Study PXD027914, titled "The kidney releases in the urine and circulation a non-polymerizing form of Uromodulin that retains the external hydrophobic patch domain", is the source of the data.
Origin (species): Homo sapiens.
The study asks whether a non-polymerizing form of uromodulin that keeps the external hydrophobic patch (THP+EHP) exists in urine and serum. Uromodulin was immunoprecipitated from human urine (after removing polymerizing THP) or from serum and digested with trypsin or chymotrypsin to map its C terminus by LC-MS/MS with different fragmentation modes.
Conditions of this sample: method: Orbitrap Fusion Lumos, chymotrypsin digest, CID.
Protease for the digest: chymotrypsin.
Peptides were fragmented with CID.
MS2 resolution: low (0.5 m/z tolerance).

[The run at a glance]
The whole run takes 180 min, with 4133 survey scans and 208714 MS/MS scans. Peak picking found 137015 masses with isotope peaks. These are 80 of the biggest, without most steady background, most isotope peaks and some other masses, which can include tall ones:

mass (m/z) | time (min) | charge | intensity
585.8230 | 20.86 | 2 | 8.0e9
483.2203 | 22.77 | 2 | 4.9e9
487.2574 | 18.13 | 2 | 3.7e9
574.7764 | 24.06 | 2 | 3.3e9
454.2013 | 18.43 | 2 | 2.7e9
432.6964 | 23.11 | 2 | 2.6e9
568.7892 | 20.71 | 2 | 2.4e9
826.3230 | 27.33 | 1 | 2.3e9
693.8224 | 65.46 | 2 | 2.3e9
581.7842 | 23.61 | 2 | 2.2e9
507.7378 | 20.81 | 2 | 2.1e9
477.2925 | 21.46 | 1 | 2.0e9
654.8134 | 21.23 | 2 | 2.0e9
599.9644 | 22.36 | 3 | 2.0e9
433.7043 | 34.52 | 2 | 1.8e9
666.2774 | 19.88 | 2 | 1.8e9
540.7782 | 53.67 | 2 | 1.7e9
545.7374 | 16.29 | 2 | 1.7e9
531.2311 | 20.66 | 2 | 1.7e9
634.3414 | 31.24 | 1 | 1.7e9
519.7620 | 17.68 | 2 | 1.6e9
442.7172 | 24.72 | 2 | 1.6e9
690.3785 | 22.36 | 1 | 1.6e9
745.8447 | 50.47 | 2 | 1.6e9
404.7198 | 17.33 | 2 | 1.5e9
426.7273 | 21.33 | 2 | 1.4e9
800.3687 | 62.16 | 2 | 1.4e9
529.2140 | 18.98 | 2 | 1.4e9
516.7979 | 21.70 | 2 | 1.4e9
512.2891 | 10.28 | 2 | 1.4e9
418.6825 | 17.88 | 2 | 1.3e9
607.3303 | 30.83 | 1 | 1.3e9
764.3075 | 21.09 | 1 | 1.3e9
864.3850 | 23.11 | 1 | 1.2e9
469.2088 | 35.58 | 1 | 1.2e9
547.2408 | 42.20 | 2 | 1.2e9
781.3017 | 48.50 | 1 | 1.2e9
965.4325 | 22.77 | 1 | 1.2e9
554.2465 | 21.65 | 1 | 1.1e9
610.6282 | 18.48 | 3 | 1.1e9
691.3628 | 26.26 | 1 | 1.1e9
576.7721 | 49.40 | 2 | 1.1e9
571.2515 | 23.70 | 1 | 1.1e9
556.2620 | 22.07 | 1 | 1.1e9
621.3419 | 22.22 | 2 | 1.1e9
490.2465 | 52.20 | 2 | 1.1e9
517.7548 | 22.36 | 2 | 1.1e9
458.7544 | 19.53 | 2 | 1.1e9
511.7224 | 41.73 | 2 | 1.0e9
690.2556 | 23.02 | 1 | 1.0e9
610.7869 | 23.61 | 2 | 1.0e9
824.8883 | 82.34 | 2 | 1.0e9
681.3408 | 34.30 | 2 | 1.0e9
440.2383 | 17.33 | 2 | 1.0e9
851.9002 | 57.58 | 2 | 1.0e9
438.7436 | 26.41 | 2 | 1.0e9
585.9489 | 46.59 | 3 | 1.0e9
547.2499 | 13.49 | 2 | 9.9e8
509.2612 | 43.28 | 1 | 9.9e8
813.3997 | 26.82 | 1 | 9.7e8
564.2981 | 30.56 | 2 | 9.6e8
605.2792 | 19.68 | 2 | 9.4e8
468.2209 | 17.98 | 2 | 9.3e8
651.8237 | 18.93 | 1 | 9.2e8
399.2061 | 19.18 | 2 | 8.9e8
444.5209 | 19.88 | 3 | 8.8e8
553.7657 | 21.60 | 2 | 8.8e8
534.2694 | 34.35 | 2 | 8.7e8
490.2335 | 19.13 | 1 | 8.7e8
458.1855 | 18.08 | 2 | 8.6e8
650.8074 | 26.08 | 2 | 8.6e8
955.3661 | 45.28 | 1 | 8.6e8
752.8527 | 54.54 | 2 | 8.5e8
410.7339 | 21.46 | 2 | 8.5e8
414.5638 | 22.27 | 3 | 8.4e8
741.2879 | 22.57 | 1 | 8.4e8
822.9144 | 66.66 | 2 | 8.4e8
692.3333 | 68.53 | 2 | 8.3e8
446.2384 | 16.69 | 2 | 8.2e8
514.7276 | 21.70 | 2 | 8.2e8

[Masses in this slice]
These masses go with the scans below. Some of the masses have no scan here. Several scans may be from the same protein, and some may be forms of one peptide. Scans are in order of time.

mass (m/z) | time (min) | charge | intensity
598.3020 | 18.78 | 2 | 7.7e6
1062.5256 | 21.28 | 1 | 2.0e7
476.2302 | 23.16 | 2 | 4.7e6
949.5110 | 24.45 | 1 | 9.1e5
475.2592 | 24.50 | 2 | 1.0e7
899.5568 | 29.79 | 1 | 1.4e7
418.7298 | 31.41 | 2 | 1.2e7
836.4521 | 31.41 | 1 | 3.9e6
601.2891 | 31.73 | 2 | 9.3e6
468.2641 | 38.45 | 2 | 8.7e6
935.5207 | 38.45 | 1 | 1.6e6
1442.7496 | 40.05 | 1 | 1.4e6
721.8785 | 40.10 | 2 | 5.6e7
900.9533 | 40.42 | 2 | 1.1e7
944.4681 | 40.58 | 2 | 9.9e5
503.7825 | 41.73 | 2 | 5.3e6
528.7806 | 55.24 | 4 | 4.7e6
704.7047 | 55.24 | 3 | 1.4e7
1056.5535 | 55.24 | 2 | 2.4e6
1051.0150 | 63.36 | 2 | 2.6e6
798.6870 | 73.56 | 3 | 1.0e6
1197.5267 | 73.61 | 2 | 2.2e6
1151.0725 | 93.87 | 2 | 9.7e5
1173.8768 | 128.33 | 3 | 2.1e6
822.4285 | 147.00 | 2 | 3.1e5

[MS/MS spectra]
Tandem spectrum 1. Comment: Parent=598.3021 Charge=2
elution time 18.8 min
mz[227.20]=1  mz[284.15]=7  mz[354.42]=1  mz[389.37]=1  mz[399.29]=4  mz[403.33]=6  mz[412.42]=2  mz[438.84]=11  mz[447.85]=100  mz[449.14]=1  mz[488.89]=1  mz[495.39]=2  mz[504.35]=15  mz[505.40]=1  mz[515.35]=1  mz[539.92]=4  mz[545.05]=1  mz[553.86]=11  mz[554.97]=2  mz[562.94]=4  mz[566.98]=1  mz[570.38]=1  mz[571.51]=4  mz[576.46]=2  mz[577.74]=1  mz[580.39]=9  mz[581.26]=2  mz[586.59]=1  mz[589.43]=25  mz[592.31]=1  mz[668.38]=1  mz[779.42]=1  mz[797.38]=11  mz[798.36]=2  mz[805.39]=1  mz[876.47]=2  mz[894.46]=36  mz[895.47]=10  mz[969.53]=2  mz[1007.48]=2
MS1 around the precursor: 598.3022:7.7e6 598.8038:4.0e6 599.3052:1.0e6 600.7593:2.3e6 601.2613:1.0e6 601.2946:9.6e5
Peptide call: STLPPETKDHA
P(correct): 0.99
From: Complement C4-A (C4A, P0C0L4) (or a close relative)
Assigned peaks:
284.15 → b(3)-H2O
399.29 → b(4)
438.84 → y(8)-H2O²⁺
447.85 → y(8)²⁺
504.35 → y(9)²⁺
553.86 → b(10)²⁺
571.51 → y(5)
589.43 → parent-H2O²⁺
797.38 → y(7)
798.36 → y(7)+i
894.46 → y(8)
895.47 → y(8)+i
969.53 → b(9)

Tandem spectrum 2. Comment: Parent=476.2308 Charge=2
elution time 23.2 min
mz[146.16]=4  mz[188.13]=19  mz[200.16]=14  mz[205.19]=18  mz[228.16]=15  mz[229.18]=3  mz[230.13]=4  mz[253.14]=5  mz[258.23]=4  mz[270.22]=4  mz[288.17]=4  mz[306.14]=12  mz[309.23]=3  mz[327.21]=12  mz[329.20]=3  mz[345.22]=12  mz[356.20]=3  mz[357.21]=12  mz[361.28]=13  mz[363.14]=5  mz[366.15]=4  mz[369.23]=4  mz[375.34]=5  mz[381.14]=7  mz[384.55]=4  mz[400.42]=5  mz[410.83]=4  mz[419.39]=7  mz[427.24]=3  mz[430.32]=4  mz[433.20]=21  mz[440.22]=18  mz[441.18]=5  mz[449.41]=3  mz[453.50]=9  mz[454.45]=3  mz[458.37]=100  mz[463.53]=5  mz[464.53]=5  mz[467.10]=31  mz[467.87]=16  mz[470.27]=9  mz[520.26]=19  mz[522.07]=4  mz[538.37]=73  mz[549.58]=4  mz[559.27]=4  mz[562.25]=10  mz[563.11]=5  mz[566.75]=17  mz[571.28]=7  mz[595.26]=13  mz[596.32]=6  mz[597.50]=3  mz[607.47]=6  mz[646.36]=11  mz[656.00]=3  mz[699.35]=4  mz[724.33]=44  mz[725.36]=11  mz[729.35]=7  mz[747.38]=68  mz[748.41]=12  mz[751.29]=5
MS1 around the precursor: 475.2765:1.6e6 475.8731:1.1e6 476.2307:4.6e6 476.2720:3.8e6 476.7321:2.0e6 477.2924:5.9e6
Peptide call: LSRDSSTW
P(correct): 0.99
From: Complement C4-A (C4A, P0C0L4)
Assigned peaks:
205.19 → y(1)
288.17 → y(2)-H2O
306.14 → y(2)
329.20 → a(3)
357.21 → b(3)
467.10 → parent-H2O²⁺
559.27 → b(5)
595.26 → y(5)
596.32 → y(5)+i
646.36 → b(6)
729.35 → b(7)-H2O
747.38 → b(7)
748.41 → b(7)+i
751.29 → y(6)

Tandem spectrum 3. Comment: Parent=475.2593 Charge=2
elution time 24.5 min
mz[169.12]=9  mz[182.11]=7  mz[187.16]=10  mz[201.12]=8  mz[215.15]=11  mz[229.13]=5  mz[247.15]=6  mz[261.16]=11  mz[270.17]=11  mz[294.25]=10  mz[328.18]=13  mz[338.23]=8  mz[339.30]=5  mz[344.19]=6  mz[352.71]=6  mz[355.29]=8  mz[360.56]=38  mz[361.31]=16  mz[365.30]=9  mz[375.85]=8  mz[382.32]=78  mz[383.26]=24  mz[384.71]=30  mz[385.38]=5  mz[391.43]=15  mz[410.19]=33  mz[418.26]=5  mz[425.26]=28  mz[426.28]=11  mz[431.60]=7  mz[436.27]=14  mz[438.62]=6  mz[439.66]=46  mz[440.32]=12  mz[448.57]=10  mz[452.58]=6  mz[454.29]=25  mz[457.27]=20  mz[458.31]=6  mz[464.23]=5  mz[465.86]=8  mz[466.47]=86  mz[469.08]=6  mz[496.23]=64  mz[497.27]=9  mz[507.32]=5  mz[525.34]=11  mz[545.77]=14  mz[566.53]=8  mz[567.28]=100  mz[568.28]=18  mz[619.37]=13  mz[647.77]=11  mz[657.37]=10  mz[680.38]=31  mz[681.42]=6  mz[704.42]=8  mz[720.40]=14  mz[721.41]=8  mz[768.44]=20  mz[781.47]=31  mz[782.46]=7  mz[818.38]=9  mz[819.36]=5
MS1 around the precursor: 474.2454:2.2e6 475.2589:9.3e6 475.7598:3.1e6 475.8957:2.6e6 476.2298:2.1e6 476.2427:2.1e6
Peptide call: APTLAASRY
P(correct): 0.99
From: Complement C4-A (C4A, P0C0L4) (or a close relative)
Assigned peaks:
169.12 → b(2)
182.11 → y(1)
270.17 → b(3)
338.23 → y(2)
355.29 → a(4)
365.30 → b(4)-H2O
391.43 → y(7)²⁺
425.26 → y(3)
426.28 → y(3)+i
436.27 → b(5)-H2O
439.66 → y(8)²⁺
454.29 → b(5)
466.47 → parent-H2O²⁺
496.23 → y(4)
497.27 → y(4)+i
507.32 → b(6)-H2O
525.34 → b(6)
567.28 → y(5)
568.28 → y(5)+i
680.38 → y(6)
681.42 → y(6)+i
768.44 → b(8)
781.47 → y(7)
782.46 → y(7)+i

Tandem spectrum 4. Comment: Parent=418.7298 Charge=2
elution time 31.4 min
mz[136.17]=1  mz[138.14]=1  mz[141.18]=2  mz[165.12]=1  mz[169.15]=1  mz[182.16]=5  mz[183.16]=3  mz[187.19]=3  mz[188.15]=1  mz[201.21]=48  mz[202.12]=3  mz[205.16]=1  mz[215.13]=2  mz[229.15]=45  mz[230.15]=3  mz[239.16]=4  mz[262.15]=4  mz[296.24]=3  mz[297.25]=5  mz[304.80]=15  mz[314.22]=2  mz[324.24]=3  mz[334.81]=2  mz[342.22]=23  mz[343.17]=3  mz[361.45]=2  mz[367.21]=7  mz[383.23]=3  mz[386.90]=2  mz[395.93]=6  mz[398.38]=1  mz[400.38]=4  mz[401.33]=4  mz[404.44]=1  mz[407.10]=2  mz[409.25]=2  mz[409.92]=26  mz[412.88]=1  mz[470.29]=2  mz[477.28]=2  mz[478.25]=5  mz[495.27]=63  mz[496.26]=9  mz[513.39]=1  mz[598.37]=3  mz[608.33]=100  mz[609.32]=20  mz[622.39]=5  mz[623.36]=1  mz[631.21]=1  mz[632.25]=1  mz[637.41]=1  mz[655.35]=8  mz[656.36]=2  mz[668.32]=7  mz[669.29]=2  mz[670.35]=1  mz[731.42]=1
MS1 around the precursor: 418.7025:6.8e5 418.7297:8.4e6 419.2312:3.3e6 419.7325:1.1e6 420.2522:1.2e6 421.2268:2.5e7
Peptide call: DLIQKGY
P(correct): 0.99
From: Complement C4-A (C4A, P0C0L4) (or a close relative)
Assigned peaks:
182.16 → y(1)
201.21 → a(2)
229.15 → b(2)
239.16 → y(2)
304.80 → y(5)²⁺
314.22 → a(3)
324.24 → b(3)-H2O
342.22 → b(3)
367.21 → y(3)
409.92 → parent-H2O²⁺
470.29 → b(4)
477.28 → y(4)-H2O
478.25 → y(4)-NH3
495.27 → y(4)
496.26 → y(4)+i
598.37 → b(5)
608.33 → y(5)
609.32 → y(5)+i
655.35 → b(6)
656.36 → b(6)+i

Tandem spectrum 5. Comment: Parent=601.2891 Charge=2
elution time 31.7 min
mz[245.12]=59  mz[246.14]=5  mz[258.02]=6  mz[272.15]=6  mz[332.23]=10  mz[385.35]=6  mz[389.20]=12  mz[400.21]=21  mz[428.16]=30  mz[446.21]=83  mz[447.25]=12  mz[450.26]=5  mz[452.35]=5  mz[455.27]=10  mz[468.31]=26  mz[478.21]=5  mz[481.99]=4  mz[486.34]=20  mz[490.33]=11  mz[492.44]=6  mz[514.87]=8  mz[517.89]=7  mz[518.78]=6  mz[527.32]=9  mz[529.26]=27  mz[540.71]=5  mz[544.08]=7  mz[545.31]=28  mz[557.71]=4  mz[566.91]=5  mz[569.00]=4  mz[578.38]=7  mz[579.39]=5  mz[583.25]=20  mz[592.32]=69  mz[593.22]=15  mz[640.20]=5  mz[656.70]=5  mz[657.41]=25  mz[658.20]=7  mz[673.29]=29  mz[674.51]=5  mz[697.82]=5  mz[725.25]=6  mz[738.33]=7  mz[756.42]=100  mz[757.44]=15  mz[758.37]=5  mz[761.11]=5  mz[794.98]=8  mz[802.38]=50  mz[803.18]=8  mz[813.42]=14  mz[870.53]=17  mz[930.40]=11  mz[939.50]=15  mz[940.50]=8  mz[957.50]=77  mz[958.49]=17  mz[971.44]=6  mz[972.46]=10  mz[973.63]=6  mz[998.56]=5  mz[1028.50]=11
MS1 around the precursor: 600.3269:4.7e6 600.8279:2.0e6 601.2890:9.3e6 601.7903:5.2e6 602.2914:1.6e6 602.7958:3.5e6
Peptide call: SLAQEQVGGSPE
P(correct): 0.99
From: Complement C4-A (C4A, P0C0L4) (or a close relative)
Assigned peaks:
245.12 → y(2)
272.15 → b(3)
332.23 → y(3)
389.20 → y(4)
400.21 → b(4)
428.16 → y(5)-H2O
446.21 → y(5)
447.25 → y(5)+i
527.32 → y(6)-H2O
529.26 → b(5)
545.31 → y(6)
592.32 → parent-H2O²⁺
657.41 → b(6)
673.29 → y(7)
738.33 → b(7)-H2O
756.42 → b(7)
757.44 → b(7)+i
802.38 → y(8)
813.42 → b(8)
870.53 → b(9)
930.40 → y(9)
939.50 → b(10)-H2O
957.50 → b(10)
958.49 → b(10)+i

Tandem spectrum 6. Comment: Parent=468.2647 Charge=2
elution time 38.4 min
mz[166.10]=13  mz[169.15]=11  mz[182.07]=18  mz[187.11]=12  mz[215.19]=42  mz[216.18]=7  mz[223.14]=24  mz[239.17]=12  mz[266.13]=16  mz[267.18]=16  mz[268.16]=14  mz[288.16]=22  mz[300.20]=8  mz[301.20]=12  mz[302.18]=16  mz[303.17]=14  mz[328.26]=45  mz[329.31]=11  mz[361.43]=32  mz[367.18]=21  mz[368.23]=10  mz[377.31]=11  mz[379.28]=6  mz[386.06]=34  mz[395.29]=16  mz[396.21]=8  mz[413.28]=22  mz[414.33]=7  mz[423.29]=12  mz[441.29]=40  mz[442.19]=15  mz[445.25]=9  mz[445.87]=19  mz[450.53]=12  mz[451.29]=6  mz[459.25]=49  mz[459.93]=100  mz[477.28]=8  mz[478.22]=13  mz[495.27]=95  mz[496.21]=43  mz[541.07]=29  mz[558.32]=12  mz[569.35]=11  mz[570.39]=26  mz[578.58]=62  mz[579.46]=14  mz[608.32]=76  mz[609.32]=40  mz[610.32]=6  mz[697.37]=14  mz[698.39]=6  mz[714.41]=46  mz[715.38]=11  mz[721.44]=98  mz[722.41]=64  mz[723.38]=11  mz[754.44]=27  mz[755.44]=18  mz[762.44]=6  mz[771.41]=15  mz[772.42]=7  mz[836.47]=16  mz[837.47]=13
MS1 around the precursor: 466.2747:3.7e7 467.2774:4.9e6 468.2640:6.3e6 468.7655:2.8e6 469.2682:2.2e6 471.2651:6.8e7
Compared with scan 4, the neutral mass is about 99.07 Da heavier. Recurring here: that scan's y(1), y(2), y(3), y(4) and y(5). Moved by the same mass: that scan's b(2) to 328.26 (b(3) here), b(3) to 441.29 (b(4) here), b(4) to 569.35 (b(5) here), b(5) to 697.37 (b(6) here), b(6) to 754.44 (b(7) here).
Peptide call: VDLIQKGY
P(correct): 0.99
From: Complement C4-A (C4A, P0C0L4) (or a close relative)
Assigned peaks:
182.07 → y(1)
187.11 → a(2)
215.19 → b(2)
239.17 → y(2)
300.20 → a(3)
328.26 → b(3)
361.43 → y(6)²⁺
367.18 → y(3)
413.28 → a(4)
423.29 → b(4)-H2O
441.29 → b(4)
442.19 → b(4)+i
459.25 → parent-H2O²⁺
477.28 → y(4)-H2O
478.22 → y(4)-NH3
495.27 → y(4)
496.21 → y(4)+i
569.35 → b(5)
608.32 → y(5)
609.32 → y(5)+i
697.37 → b(6)
698.39 → b(6)+i
721.44 → y(6)
754.44 → b(7)
836.47 → y(7)

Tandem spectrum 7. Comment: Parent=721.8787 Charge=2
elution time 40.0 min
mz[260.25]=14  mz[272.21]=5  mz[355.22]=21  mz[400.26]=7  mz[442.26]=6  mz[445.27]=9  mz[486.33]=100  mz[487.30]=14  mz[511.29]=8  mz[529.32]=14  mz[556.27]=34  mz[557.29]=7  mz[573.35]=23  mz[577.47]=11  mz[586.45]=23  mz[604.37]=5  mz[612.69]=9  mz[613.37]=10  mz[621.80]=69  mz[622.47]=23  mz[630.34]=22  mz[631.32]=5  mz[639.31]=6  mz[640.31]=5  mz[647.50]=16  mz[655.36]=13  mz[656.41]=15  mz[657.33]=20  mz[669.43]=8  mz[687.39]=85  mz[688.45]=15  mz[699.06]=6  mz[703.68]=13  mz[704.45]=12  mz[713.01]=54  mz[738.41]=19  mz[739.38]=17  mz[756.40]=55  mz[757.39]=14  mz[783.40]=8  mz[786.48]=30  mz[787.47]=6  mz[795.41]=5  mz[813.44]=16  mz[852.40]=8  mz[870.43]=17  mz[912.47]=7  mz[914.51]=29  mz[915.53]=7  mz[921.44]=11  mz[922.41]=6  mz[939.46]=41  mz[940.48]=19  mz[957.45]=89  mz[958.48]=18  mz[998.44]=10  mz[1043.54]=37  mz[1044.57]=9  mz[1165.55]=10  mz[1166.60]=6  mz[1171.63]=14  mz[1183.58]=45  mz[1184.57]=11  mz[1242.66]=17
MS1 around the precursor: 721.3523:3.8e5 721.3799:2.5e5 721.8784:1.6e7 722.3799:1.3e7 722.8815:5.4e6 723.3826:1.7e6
Compared with scan 5, this peptide measures about 241.18 Da heavier. Shared peaks include scan 5's b(3), b(4), b(5), b(6), b(7), b(8), b(9) and b(10). Moved by the same mass: scan 5's y(2) to 486.33 (y(4) here), y(3) to 573.35 (y(5) here), y(4) to 630.34 (y(6) here), y(5) to 687.39 (y(7) here), y(6) to 786.48 (y(8) here).
Peptide call: SLAQEQVGGSPEKL
P(correct): 0.99
From: Complement C4-A (C4A, P0C0L4) (or a close relative)
Assigned peaks:
260.25 → y(2)
272.21 → b(3)
400.26 → b(4)
486.33 → y(4)
487.30 → y(4)+i
511.29 → b(5)-H2O
529.32 → b(5)
556.27 → y(5)-NH3
557.29 → y(5)-NH3+i
573.35 → y(5)
577.47 → y(11)-H2O²⁺
586.45 → y(11)²⁺
613.37 → y(6)-NH3
621.80 → y(12)²⁺
630.34 → y(6)
631.32 → y(6)+i
639.31 → b(6)-H2O
656.41 → b(13)²⁺
657.33 → b(6)
687.39 → y(7)
688.45 → y(7)+i
713.01 → parent-H2O²⁺
738.41 → b(7)-H2O
756.40 → b(7)
757.39 → b(7)+i
786.48 → y(8)
787.47 → y(8)+i
795.41 → b(8)-H2O
813.44 → b(8)
852.40 → b(9)-H2O
870.43 → b(9)
914.51 → y(9)
915.53 → y(9)+i
939.46 → b(10)-H2O
957.45 → b(10)
958.48 → b(10)+i
1043.54 → y(10)
1044.57 → y(10)+i
1165.55 → b(12)-H2O
1171.63 → y(11)
1183.58 → b(12)
1184.57 → b(12)+i
1242.66 → y(12)

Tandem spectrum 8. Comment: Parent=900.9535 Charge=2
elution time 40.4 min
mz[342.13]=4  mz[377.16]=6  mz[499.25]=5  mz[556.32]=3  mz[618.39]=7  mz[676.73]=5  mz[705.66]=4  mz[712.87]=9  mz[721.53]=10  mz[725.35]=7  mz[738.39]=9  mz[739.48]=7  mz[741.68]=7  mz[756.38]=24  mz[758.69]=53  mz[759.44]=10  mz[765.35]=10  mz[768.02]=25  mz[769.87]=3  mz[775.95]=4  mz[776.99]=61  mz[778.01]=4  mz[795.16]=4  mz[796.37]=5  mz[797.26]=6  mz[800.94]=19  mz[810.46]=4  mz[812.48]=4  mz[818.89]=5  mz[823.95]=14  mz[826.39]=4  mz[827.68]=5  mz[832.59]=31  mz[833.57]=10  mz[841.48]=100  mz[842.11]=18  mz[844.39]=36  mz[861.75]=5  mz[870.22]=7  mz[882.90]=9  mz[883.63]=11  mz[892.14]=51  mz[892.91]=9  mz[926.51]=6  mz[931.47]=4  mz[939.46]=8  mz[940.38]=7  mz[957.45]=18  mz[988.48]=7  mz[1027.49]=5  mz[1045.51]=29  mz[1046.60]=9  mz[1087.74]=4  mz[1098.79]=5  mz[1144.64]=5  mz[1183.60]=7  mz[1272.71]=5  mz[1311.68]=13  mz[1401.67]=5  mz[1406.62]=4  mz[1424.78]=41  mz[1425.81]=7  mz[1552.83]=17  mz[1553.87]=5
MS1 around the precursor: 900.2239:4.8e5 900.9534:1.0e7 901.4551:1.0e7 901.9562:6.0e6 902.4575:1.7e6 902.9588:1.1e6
Relative to scan 7, the neutral mass is about 358.15 Da heavier. Shared peaks include that scan's b(7), b(10) and b(12). Shifted by that mass: that scan's y(2) to 618.39 (y(5) here), y(4) to 844.39 (y(7) here), y(5) to 931.47 (y(8) here), y(6) to 988.48 (y(9) here), y(7) to 1045.51 (y(10) here).
Peptide call: SLAQEQVGGSPEKLQET
P(correct): 0.99
From: Complement C4-A (C4A, P0C0L4) (or a close relative)
Assigned peaks:
377.16 → y(3)
618.39 → y(5)
712.87 → b(14)²⁺
738.39 → b(7)-H2O
756.38 → b(7)
765.35 → y(14)²⁺
768.02 → b(15)-H2O²⁺
776.99 → b(15)²⁺
796.37 → b(8)-NH3
800.94 → y(15)²⁺
826.39 → y(7)-H2O
832.59 → b(16)-H2O²⁺
841.48 → b(16)²⁺
844.39 → y(7)
892.14 → parent-H2O²⁺
931.47 → y(8)
939.46 → b(10)-H2O
957.45 → b(10)
988.48 → y(9)
1027.49 → y(10)-H2O
1045.51 → y(10)
1046.60 → y(10)+i
1144.64 → y(11)
1183.60 → b(12)
1272.71 → y(12)
1311.68 → b(13)
1401.67 → y(13)
1424.78 → b(14)
1425.81 → b(14)+i
1552.83 → b(15)
1553.87 → b(15)+i

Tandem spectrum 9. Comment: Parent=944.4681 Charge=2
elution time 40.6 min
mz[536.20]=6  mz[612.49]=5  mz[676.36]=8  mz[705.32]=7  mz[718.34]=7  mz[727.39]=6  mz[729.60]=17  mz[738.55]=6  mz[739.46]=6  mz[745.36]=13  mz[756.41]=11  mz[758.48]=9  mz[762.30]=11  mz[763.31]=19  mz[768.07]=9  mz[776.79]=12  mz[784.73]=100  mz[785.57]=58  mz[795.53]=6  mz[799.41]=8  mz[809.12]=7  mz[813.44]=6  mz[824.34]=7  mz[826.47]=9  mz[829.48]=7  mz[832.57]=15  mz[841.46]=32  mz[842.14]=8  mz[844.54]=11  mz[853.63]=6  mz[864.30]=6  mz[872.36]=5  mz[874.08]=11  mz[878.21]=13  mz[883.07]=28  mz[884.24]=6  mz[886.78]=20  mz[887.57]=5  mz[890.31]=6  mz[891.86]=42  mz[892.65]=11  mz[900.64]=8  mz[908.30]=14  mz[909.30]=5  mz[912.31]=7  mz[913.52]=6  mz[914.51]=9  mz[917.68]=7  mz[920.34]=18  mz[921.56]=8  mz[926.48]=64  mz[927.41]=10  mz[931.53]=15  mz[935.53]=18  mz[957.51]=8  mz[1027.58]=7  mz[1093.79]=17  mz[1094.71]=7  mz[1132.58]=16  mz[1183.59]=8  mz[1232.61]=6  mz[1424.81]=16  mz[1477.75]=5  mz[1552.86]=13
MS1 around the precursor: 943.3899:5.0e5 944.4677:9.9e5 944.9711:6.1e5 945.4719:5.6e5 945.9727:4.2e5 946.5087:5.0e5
Compared with scan 8, the neutral mass is about 87.03 Da heavier. Recurring here: scan 8's b(7), b(10), b(12), b(14), b(15) and b(16)²⁺. Moved by the same mass, divided by the ion's charge: that scan's y(5) to 705.32 (y(6) here), y(7) to 931.53 (y(8) here), y(10) to 1132.58 (y(11) here), y(14)²⁺ to 809.12 (y(15)²⁺ here), y(15)²⁺ to 844.54 (y(16)²⁺ here).
Peptide call: SLAQEQVGGSPEKLQETS
P(correct): 0.99
From: Complement C4-A (C4A, P0C0L4) (or a close relative)
Assigned peaks:
705.32 → y(6)
738.55 → b(7)-H2O
739.46 → b(7)-NH3
745.36 → y(14)²⁺
756.41 → b(7)
795.53 → b(8)-H2O
809.12 → y(15)²⁺
813.44 → b(8)
841.46 → b(16)²⁺
844.54 → y(16)²⁺
891.86 → b(17)²⁺ or y(17)-H2O²⁺
914.51 → y(8)-NH3
931.53 → y(8)
935.53 → parent-H2O²⁺
957.51 → b(10)
1132.58 → y(11)
1183.59 → b(12)
1424.81 → b(14)
1552.86 → b(15)

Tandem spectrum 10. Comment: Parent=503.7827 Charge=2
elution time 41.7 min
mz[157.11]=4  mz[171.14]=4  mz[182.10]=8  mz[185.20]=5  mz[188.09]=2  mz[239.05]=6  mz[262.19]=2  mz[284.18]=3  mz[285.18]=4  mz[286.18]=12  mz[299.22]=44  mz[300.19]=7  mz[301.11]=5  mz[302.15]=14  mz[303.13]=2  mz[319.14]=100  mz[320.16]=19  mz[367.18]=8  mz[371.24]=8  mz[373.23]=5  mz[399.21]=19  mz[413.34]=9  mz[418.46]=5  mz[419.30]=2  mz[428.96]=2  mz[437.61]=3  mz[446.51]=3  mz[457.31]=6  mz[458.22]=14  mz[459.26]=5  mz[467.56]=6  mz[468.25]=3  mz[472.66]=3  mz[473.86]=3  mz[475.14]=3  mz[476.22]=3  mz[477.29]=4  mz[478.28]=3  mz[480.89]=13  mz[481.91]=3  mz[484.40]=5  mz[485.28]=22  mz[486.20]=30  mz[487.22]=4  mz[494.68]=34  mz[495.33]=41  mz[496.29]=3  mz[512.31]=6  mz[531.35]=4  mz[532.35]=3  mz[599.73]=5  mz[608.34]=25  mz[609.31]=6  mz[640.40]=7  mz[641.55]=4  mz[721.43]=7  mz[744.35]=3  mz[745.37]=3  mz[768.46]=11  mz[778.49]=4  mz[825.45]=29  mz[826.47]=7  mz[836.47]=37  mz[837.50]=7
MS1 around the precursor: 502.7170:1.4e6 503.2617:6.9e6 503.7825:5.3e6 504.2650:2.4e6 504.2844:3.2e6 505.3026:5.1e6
Relative to scan 6, the neutral mass is about 71.04 Da heavier. Recurring here: scan 6's y(1), y(2), y(3), y(5), y(6) and y(7). Shifted by that mass: scan 6's b(2) to 286.18 (b(3) here), b(3) to 399.21 (b(4) here), b(4) to 512.31 (b(5) here), b(5) to 640.40 (b(6) here), b(6) to 768.46 (b(7) here).
Peptide call: AVDLIQKGY
P(correct): 0.99
From: Complement C4-A (C4A, P0C0L4) (or a close relative)
Assigned peaks:
171.14 → b(2)
182.10 → y(1)
239.05 → y(2)
286.18 → b(3)
367.18 → y(3)
371.24 → a(4)
399.21 → b(4)
413.34 → b(8)²⁺
477.29 → y(4)-H2O
494.68 → parent-H2O²⁺
512.31 → b(5)
608.34 → y(5)
609.31 → y(5)+i
640.40 → b(6)
721.43 → y(6)
768.46 → b(7)
825.45 → b(8)
826.47 → b(8)+i
836.47 → y(7)
837.50 → y(7)+i

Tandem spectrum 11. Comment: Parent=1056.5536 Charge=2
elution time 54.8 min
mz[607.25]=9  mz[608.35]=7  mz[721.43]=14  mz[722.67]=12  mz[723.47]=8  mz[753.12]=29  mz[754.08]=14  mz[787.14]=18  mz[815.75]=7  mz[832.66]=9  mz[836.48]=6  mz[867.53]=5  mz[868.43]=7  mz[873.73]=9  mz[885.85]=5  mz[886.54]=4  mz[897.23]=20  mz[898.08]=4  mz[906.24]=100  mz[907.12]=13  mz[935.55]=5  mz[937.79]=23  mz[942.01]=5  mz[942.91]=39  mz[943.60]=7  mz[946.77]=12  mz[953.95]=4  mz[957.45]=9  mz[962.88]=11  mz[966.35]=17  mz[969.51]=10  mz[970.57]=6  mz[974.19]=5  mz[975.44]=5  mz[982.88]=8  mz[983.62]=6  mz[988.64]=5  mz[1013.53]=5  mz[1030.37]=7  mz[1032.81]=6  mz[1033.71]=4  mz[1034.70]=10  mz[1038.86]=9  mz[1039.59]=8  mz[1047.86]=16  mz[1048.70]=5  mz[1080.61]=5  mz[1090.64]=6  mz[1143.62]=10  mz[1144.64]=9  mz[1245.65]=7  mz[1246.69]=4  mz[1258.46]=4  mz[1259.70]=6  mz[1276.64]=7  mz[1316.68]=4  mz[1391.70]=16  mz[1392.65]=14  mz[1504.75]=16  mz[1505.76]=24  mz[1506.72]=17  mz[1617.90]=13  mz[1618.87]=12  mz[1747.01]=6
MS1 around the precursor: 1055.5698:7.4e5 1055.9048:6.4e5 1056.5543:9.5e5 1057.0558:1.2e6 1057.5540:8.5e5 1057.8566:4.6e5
Relative to scan 10, the neutral mass is about 1105.54 Da heavier. The peaks in common include that scan's y(6). Shifted by that mass: that scan's b(2) to 1276.64 (b(12) here), b(3) to 1391.70 (b(13) here), b(4) to 1504.75 (b(14) here), b(5) to 1617.90 (b(15) here).
Peptide call: STLPPETKDHAVDLIQKGY
P(correct): 0.99
From: Complement C4-A (C4A, P0C0L4) (or a close relative)
Assigned peaks:
607.25 → b(6)-H2O
721.43 → y(6)
753.12 → b(14)²⁺
873.73 → b(16)²⁺
906.24 → y(16)²⁺
935.55 → y(8)
937.79 → b(17)²⁺
969.51 → b(9)
970.57 → b(9)+i
988.64 → y(9)-H2O
1047.86 → parent-H2O²⁺
1143.62 → y(10)
1144.64 → y(10)+i
1259.70 → b(12)-NH3
1276.64 → b(12)
1391.70 → b(13)
1392.65 → b(13)+i
1504.75 → b(14)
1617.90 → b(15)
1618.87 → b(15)+i

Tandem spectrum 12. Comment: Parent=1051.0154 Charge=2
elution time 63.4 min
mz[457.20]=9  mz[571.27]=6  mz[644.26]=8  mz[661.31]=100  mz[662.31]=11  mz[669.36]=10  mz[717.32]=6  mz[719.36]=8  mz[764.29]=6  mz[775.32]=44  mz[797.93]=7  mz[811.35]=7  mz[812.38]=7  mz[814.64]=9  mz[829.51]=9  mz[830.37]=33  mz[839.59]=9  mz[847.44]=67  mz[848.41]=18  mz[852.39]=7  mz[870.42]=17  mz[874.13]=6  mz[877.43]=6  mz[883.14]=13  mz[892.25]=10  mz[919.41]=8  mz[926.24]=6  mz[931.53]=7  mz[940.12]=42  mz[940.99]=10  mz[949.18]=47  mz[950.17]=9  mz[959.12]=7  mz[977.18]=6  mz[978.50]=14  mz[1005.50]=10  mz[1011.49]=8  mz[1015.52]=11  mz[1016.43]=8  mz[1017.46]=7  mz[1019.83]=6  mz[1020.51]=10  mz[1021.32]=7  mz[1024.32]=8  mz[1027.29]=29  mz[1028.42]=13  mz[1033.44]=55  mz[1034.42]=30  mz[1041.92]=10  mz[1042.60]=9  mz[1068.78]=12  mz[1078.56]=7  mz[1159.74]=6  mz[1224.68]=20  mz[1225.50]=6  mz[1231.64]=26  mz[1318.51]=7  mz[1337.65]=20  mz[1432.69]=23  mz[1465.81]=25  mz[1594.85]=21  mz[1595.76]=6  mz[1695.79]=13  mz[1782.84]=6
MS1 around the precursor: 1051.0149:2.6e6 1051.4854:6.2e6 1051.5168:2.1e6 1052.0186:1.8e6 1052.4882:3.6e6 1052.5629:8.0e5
Peptide call: LAQEQVGGSPEKLQETSNW
P(correct): 0.99
From: Complement C4-A (C4A, P0C0L4) (or a close relative)
Assigned peaks:
669.36 → b(6)
717.32 → y(13)²⁺
764.29 → y(6)
797.93 → b(15)²⁺
830.37 → y(15)²⁺
852.39 → b(9)-H2O
870.42 → b(9)
877.43 → y(7)
892.25 → b(17)²⁺
940.12 → b(18)-H2O²⁺
949.18 → b(18)²⁺
959.12 → y(17)²⁺
1005.50 → y(8)
1041.92 → parent-H2O²⁺
1078.56 → b(11)-H2O
1224.68 → b(12)
1225.50 → b(12)+i
1231.64 → y(10)
1318.51 → y(11)
1337.65 → b(13)
1432.69 → y(13)
1465.81 → b(14)
1594.85 → b(15)
1595.76 → b(15)+i
1695.79 → b(16)
1782.84 → b(17)

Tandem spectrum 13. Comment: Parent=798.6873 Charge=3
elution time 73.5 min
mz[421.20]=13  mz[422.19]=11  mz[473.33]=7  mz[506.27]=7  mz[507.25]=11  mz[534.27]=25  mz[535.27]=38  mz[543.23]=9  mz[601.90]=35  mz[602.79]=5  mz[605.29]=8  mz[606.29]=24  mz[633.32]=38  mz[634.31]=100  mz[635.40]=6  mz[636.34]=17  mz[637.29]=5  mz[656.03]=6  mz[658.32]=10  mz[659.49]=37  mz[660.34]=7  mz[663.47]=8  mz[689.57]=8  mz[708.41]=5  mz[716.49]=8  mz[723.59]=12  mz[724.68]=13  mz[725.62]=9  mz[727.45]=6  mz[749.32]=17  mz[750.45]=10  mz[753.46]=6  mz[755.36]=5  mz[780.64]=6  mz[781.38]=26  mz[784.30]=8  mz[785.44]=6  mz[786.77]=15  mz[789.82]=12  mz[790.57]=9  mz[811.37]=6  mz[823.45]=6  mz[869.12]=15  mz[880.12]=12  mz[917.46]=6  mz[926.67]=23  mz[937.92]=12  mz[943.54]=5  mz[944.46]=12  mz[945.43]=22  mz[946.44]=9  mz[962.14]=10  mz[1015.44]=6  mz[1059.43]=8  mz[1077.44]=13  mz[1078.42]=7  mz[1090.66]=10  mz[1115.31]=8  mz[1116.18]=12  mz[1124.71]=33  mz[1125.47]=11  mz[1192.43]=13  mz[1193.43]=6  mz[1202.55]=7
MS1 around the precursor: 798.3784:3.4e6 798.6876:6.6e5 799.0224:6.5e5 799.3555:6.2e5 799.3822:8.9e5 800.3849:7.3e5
Peptide call: SQQQADGSFQDPC(cam)PVLDRSMQ
P(correct): 0.99
From: Complement C4-A (C4A, P0C0L4)
Assigned peaks:
473.33 → y(8)²⁺
543.23 → b(5)
601.90 → y(10)²⁺
636.34 → y(5) or b(12)-H2O²⁺
658.32 → b(6)
659.49 → y(11)²⁺
723.59 → y(12)²⁺
749.32 → y(6)
750.45 → y(6)+i
784.30 → b(8)-H2O
823.45 → b(15)²⁺
869.12 → y(15)²⁺
880.12 → b(16)²⁺
917.46 → y(16)-H2O²⁺
926.67 → y(16)²⁺
945.43 → y(8)
946.44 → y(8)+i
962.14 → y(17)²⁺
1015.44 → b(18)²⁺
1077.44 → b(10)
1078.42 → b(10)+i
1124.71 → b(20)²⁺
1192.43 → b(11)
1193.43 → b(11)+i
1202.55 → y(10)

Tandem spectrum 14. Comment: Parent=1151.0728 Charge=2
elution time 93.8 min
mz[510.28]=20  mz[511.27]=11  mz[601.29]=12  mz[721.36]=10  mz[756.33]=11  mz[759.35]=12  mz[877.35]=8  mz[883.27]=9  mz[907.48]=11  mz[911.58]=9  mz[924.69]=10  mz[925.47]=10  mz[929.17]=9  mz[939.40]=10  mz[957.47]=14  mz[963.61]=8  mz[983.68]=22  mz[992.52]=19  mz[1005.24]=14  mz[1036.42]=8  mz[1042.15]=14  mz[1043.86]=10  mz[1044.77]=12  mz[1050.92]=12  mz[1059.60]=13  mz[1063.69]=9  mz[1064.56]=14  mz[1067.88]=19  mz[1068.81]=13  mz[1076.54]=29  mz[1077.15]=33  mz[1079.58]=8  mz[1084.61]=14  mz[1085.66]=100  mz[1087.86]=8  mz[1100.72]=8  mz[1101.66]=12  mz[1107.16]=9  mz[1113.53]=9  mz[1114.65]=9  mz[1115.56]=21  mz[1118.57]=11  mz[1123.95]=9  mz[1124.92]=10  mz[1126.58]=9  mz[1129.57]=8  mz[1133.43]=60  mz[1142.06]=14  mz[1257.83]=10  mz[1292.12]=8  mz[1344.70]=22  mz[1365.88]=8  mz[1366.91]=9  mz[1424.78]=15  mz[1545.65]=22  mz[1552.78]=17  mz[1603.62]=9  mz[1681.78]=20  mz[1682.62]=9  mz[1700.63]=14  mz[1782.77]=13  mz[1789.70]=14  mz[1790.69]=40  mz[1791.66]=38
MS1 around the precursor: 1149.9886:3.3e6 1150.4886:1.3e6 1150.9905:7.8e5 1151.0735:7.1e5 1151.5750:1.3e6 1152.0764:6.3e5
Relative to scan 9, this peptide measures about 413.21 Da heavier. Shared peaks include that scan's b(7), b(10), b(14) and b(15). Moved by the same mass, divided by the ion's charge: scan 9's y(6) to 1118.57 (y(9) here), y(8) to 1344.70 (y(11) here), y(11) to 1545.65 (y(14) here), y(16)²⁺ to 1050.92 (y(19)²⁺ here).
Peptide call: SLAQEQVGGSPEKLQETSNWL
P(correct): 0.99
From: Complement C4-A (C4A, P0C0L4) (or a close relative)
Assigned peaks:
756.33 → b(7)
877.35 → y(7)
939.40 → b(10)-H2O
957.47 → b(10)
992.52 → b(19)²⁺
1036.42 → b(11)-H2O
1050.92 → y(19)²⁺
1085.66 → b(20)²⁺
1118.57 → y(9)
1142.06 → parent-H2O²⁺
1344.70 → y(11)
1424.78 → b(14)
1545.65 → y(14)
1552.78 → b(15)
1681.78 → b(16)
1682.62 → b(16)+i
1782.77 → b(17)

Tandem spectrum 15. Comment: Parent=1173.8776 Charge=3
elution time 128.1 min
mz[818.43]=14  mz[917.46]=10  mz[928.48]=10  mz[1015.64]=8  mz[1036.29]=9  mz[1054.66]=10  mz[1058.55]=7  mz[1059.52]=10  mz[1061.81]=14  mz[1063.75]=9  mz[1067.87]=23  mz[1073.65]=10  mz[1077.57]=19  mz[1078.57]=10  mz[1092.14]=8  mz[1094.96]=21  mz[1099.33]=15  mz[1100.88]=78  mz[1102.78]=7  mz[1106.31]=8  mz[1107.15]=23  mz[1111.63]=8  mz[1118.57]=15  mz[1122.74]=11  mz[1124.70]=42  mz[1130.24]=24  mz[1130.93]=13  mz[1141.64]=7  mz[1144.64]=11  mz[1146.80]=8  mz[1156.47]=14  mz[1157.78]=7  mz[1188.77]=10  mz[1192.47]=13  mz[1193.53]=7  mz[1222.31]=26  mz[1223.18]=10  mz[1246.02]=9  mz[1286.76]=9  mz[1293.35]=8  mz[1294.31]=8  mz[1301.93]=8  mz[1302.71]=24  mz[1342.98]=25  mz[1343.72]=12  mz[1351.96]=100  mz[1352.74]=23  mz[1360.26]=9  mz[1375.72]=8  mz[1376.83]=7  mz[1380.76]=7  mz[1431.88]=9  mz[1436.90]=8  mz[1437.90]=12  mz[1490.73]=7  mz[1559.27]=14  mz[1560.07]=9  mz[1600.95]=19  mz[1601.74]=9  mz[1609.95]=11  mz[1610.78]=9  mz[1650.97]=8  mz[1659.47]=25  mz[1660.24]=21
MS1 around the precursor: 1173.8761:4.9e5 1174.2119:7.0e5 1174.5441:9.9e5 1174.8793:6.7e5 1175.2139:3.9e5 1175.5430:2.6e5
Compared with scan 13, this peptide measures about 1125.57 Da heavier. Recurring here: scan 13's b(10), b(11), b(18)²⁺ and b(20)²⁺. Shifted by that mass, divided by the ion's charge: that scan's y(8)²⁺ to 1036.29 (y(20)²⁺ here), y(11)²⁺ to 1222.31 (y(23)²⁺ here), y(15)²⁺ to 1431.88 (y(27)²⁺ here).
Peptide call: SQQQADGSFQDPC(cam)PVLDRSMQGGLVGNDETVAL
P(correct): 0.90
From: Complement C4-A (C4A, P0C0L4)
Assigned peaks:
818.43 → y(8)
917.46 → y(9)
1015.64 → b(18)²⁺
1036.29 → y(20)²⁺
1077.57 → b(10)
1078.57 → b(10)+i
1124.70 → b(20)²⁺
1144.64 → y(12)
1188.77 → b(21)²⁺
1192.47 → b(11)
1193.53 → b(11)+i
1222.31 → y(23)²⁺
1246.02 → b(23)²⁺
1351.96 → b(25)²⁺
1431.88 → y(27)²⁺
1490.73 → y(15)
1559.27 → b(29)²⁺
1600.95 → b(30)-H2O²⁺
1609.95 → b(30)²⁺
1659.47 → b(31)²⁺

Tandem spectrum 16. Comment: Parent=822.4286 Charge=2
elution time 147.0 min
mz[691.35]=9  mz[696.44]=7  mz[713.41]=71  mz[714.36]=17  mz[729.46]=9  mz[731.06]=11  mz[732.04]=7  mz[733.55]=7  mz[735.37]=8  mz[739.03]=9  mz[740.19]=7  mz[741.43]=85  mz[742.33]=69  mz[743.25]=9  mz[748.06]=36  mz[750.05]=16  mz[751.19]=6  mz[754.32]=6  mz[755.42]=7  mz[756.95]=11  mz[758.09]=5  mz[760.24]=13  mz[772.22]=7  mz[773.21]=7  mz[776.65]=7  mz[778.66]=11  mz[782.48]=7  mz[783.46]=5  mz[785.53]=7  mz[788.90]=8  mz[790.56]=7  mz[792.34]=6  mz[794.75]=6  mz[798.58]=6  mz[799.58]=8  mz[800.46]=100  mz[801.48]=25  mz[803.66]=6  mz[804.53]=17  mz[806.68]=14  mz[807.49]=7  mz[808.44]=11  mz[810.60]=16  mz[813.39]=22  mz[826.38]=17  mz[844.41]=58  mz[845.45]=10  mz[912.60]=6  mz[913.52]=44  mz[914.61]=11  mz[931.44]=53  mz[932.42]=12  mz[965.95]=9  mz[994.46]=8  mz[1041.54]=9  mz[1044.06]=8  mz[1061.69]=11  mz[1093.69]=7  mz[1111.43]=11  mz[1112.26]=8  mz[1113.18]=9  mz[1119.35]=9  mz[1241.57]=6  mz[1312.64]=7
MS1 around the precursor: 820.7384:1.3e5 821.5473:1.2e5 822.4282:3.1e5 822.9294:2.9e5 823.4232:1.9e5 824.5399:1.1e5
Peptide call: DTLGSEGALSPGGVASLL
P(correct): 0.90
From: Complement C4-A (C4A, P0C0L4) (or a close relative)
Assigned peaks:
713.41 → y(8)
714.36 → y(8)+i
782.48 → y(9)-H2O
800.46 → y(9)
801.48 → y(9)+i
813.39 → parent-H2O²⁺
826.38 → b(9)-H2O
844.41 → b(9)
845.45 → b(9)+i
913.52 → y(10)
914.61 → y(10)+i
931.44 → b(10)
932.42 → b(10)+i
1041.54 → y(12)
1241.57 → b(14)
1312.64 → b(15)

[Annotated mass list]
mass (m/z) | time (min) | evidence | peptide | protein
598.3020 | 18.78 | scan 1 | STLPPETKDHA | C4A (or a close relative)
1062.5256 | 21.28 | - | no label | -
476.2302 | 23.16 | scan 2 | LSRDSSTW | C4A
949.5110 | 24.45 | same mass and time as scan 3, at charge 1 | APTLAASRY | C4A (or a close relative)
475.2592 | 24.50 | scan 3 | APTLAASRY | C4A (or a close relative)
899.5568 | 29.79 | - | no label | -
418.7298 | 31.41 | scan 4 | DLIQKGY | C4A (or a close relative)
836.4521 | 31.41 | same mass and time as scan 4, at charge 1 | DLIQKGY | C4A (or a close relative)
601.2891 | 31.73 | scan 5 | SLAQEQVGGSPE | C4A (or a close relative)
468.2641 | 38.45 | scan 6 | VDLIQKGY | C4A (or a close relative)
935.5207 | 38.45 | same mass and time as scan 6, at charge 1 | VDLIQKGY | C4A (or a close relative)
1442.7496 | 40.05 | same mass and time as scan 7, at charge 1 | SLAQEQVGGSPEKL | C4A (or a close relative)
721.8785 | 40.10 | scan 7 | SLAQEQVGGSPEKL | C4A (or a close relative)
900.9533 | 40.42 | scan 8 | SLAQEQVGGSPEKLQET | C4A (or a close relative)
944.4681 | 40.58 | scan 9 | SLAQEQVGGSPEKLQETS | C4A (or a close relative)
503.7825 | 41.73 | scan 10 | AVDLIQKGY | C4A (or a close relative)
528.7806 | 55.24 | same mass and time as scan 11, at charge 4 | STLPPETKDHAVDLIQKGY | C4A (or a close relative)
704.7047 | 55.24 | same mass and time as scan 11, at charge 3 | STLPPETKDHAVDLIQKGY | C4A (or a close relative)
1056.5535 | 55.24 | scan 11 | STLPPETKDHAVDLIQKGY | C4A (or a close relative)
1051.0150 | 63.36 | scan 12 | LAQEQVGGSPEKLQETSNW | C4A (or a close relative)
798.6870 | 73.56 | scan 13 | SQQQADGSFQDPC(cam)PVLDRSMQ | C4A
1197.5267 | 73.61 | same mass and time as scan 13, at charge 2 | SQQQADGSFQDPC(cam)PVLDRSMQ | C4A
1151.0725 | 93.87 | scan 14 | SLAQEQVGGSPEKLQETSNWL | C4A (or a close relative)
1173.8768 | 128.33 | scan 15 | SQQQADGSFQDPC(cam)PVLDRSMQGGLVGNDETVAL | C4A
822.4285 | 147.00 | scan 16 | DTLGSEGALSPGGVASLL | C4A (or a close relative)

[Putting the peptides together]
- Scans 1, 2, 3, 4, 5, 6, 7, 8, 9, 10, 11, 12, 13, 14, 15 and 16: 16 peptides of Complement C4-A (C4A, P0C0L4). These scans cover residues 987-1004, 1019-1027, 1035-1053, 1070-1077, 1087-1107 and 1109-1141 of its 1744 residues. 13 of the peptides could also come from a close relative.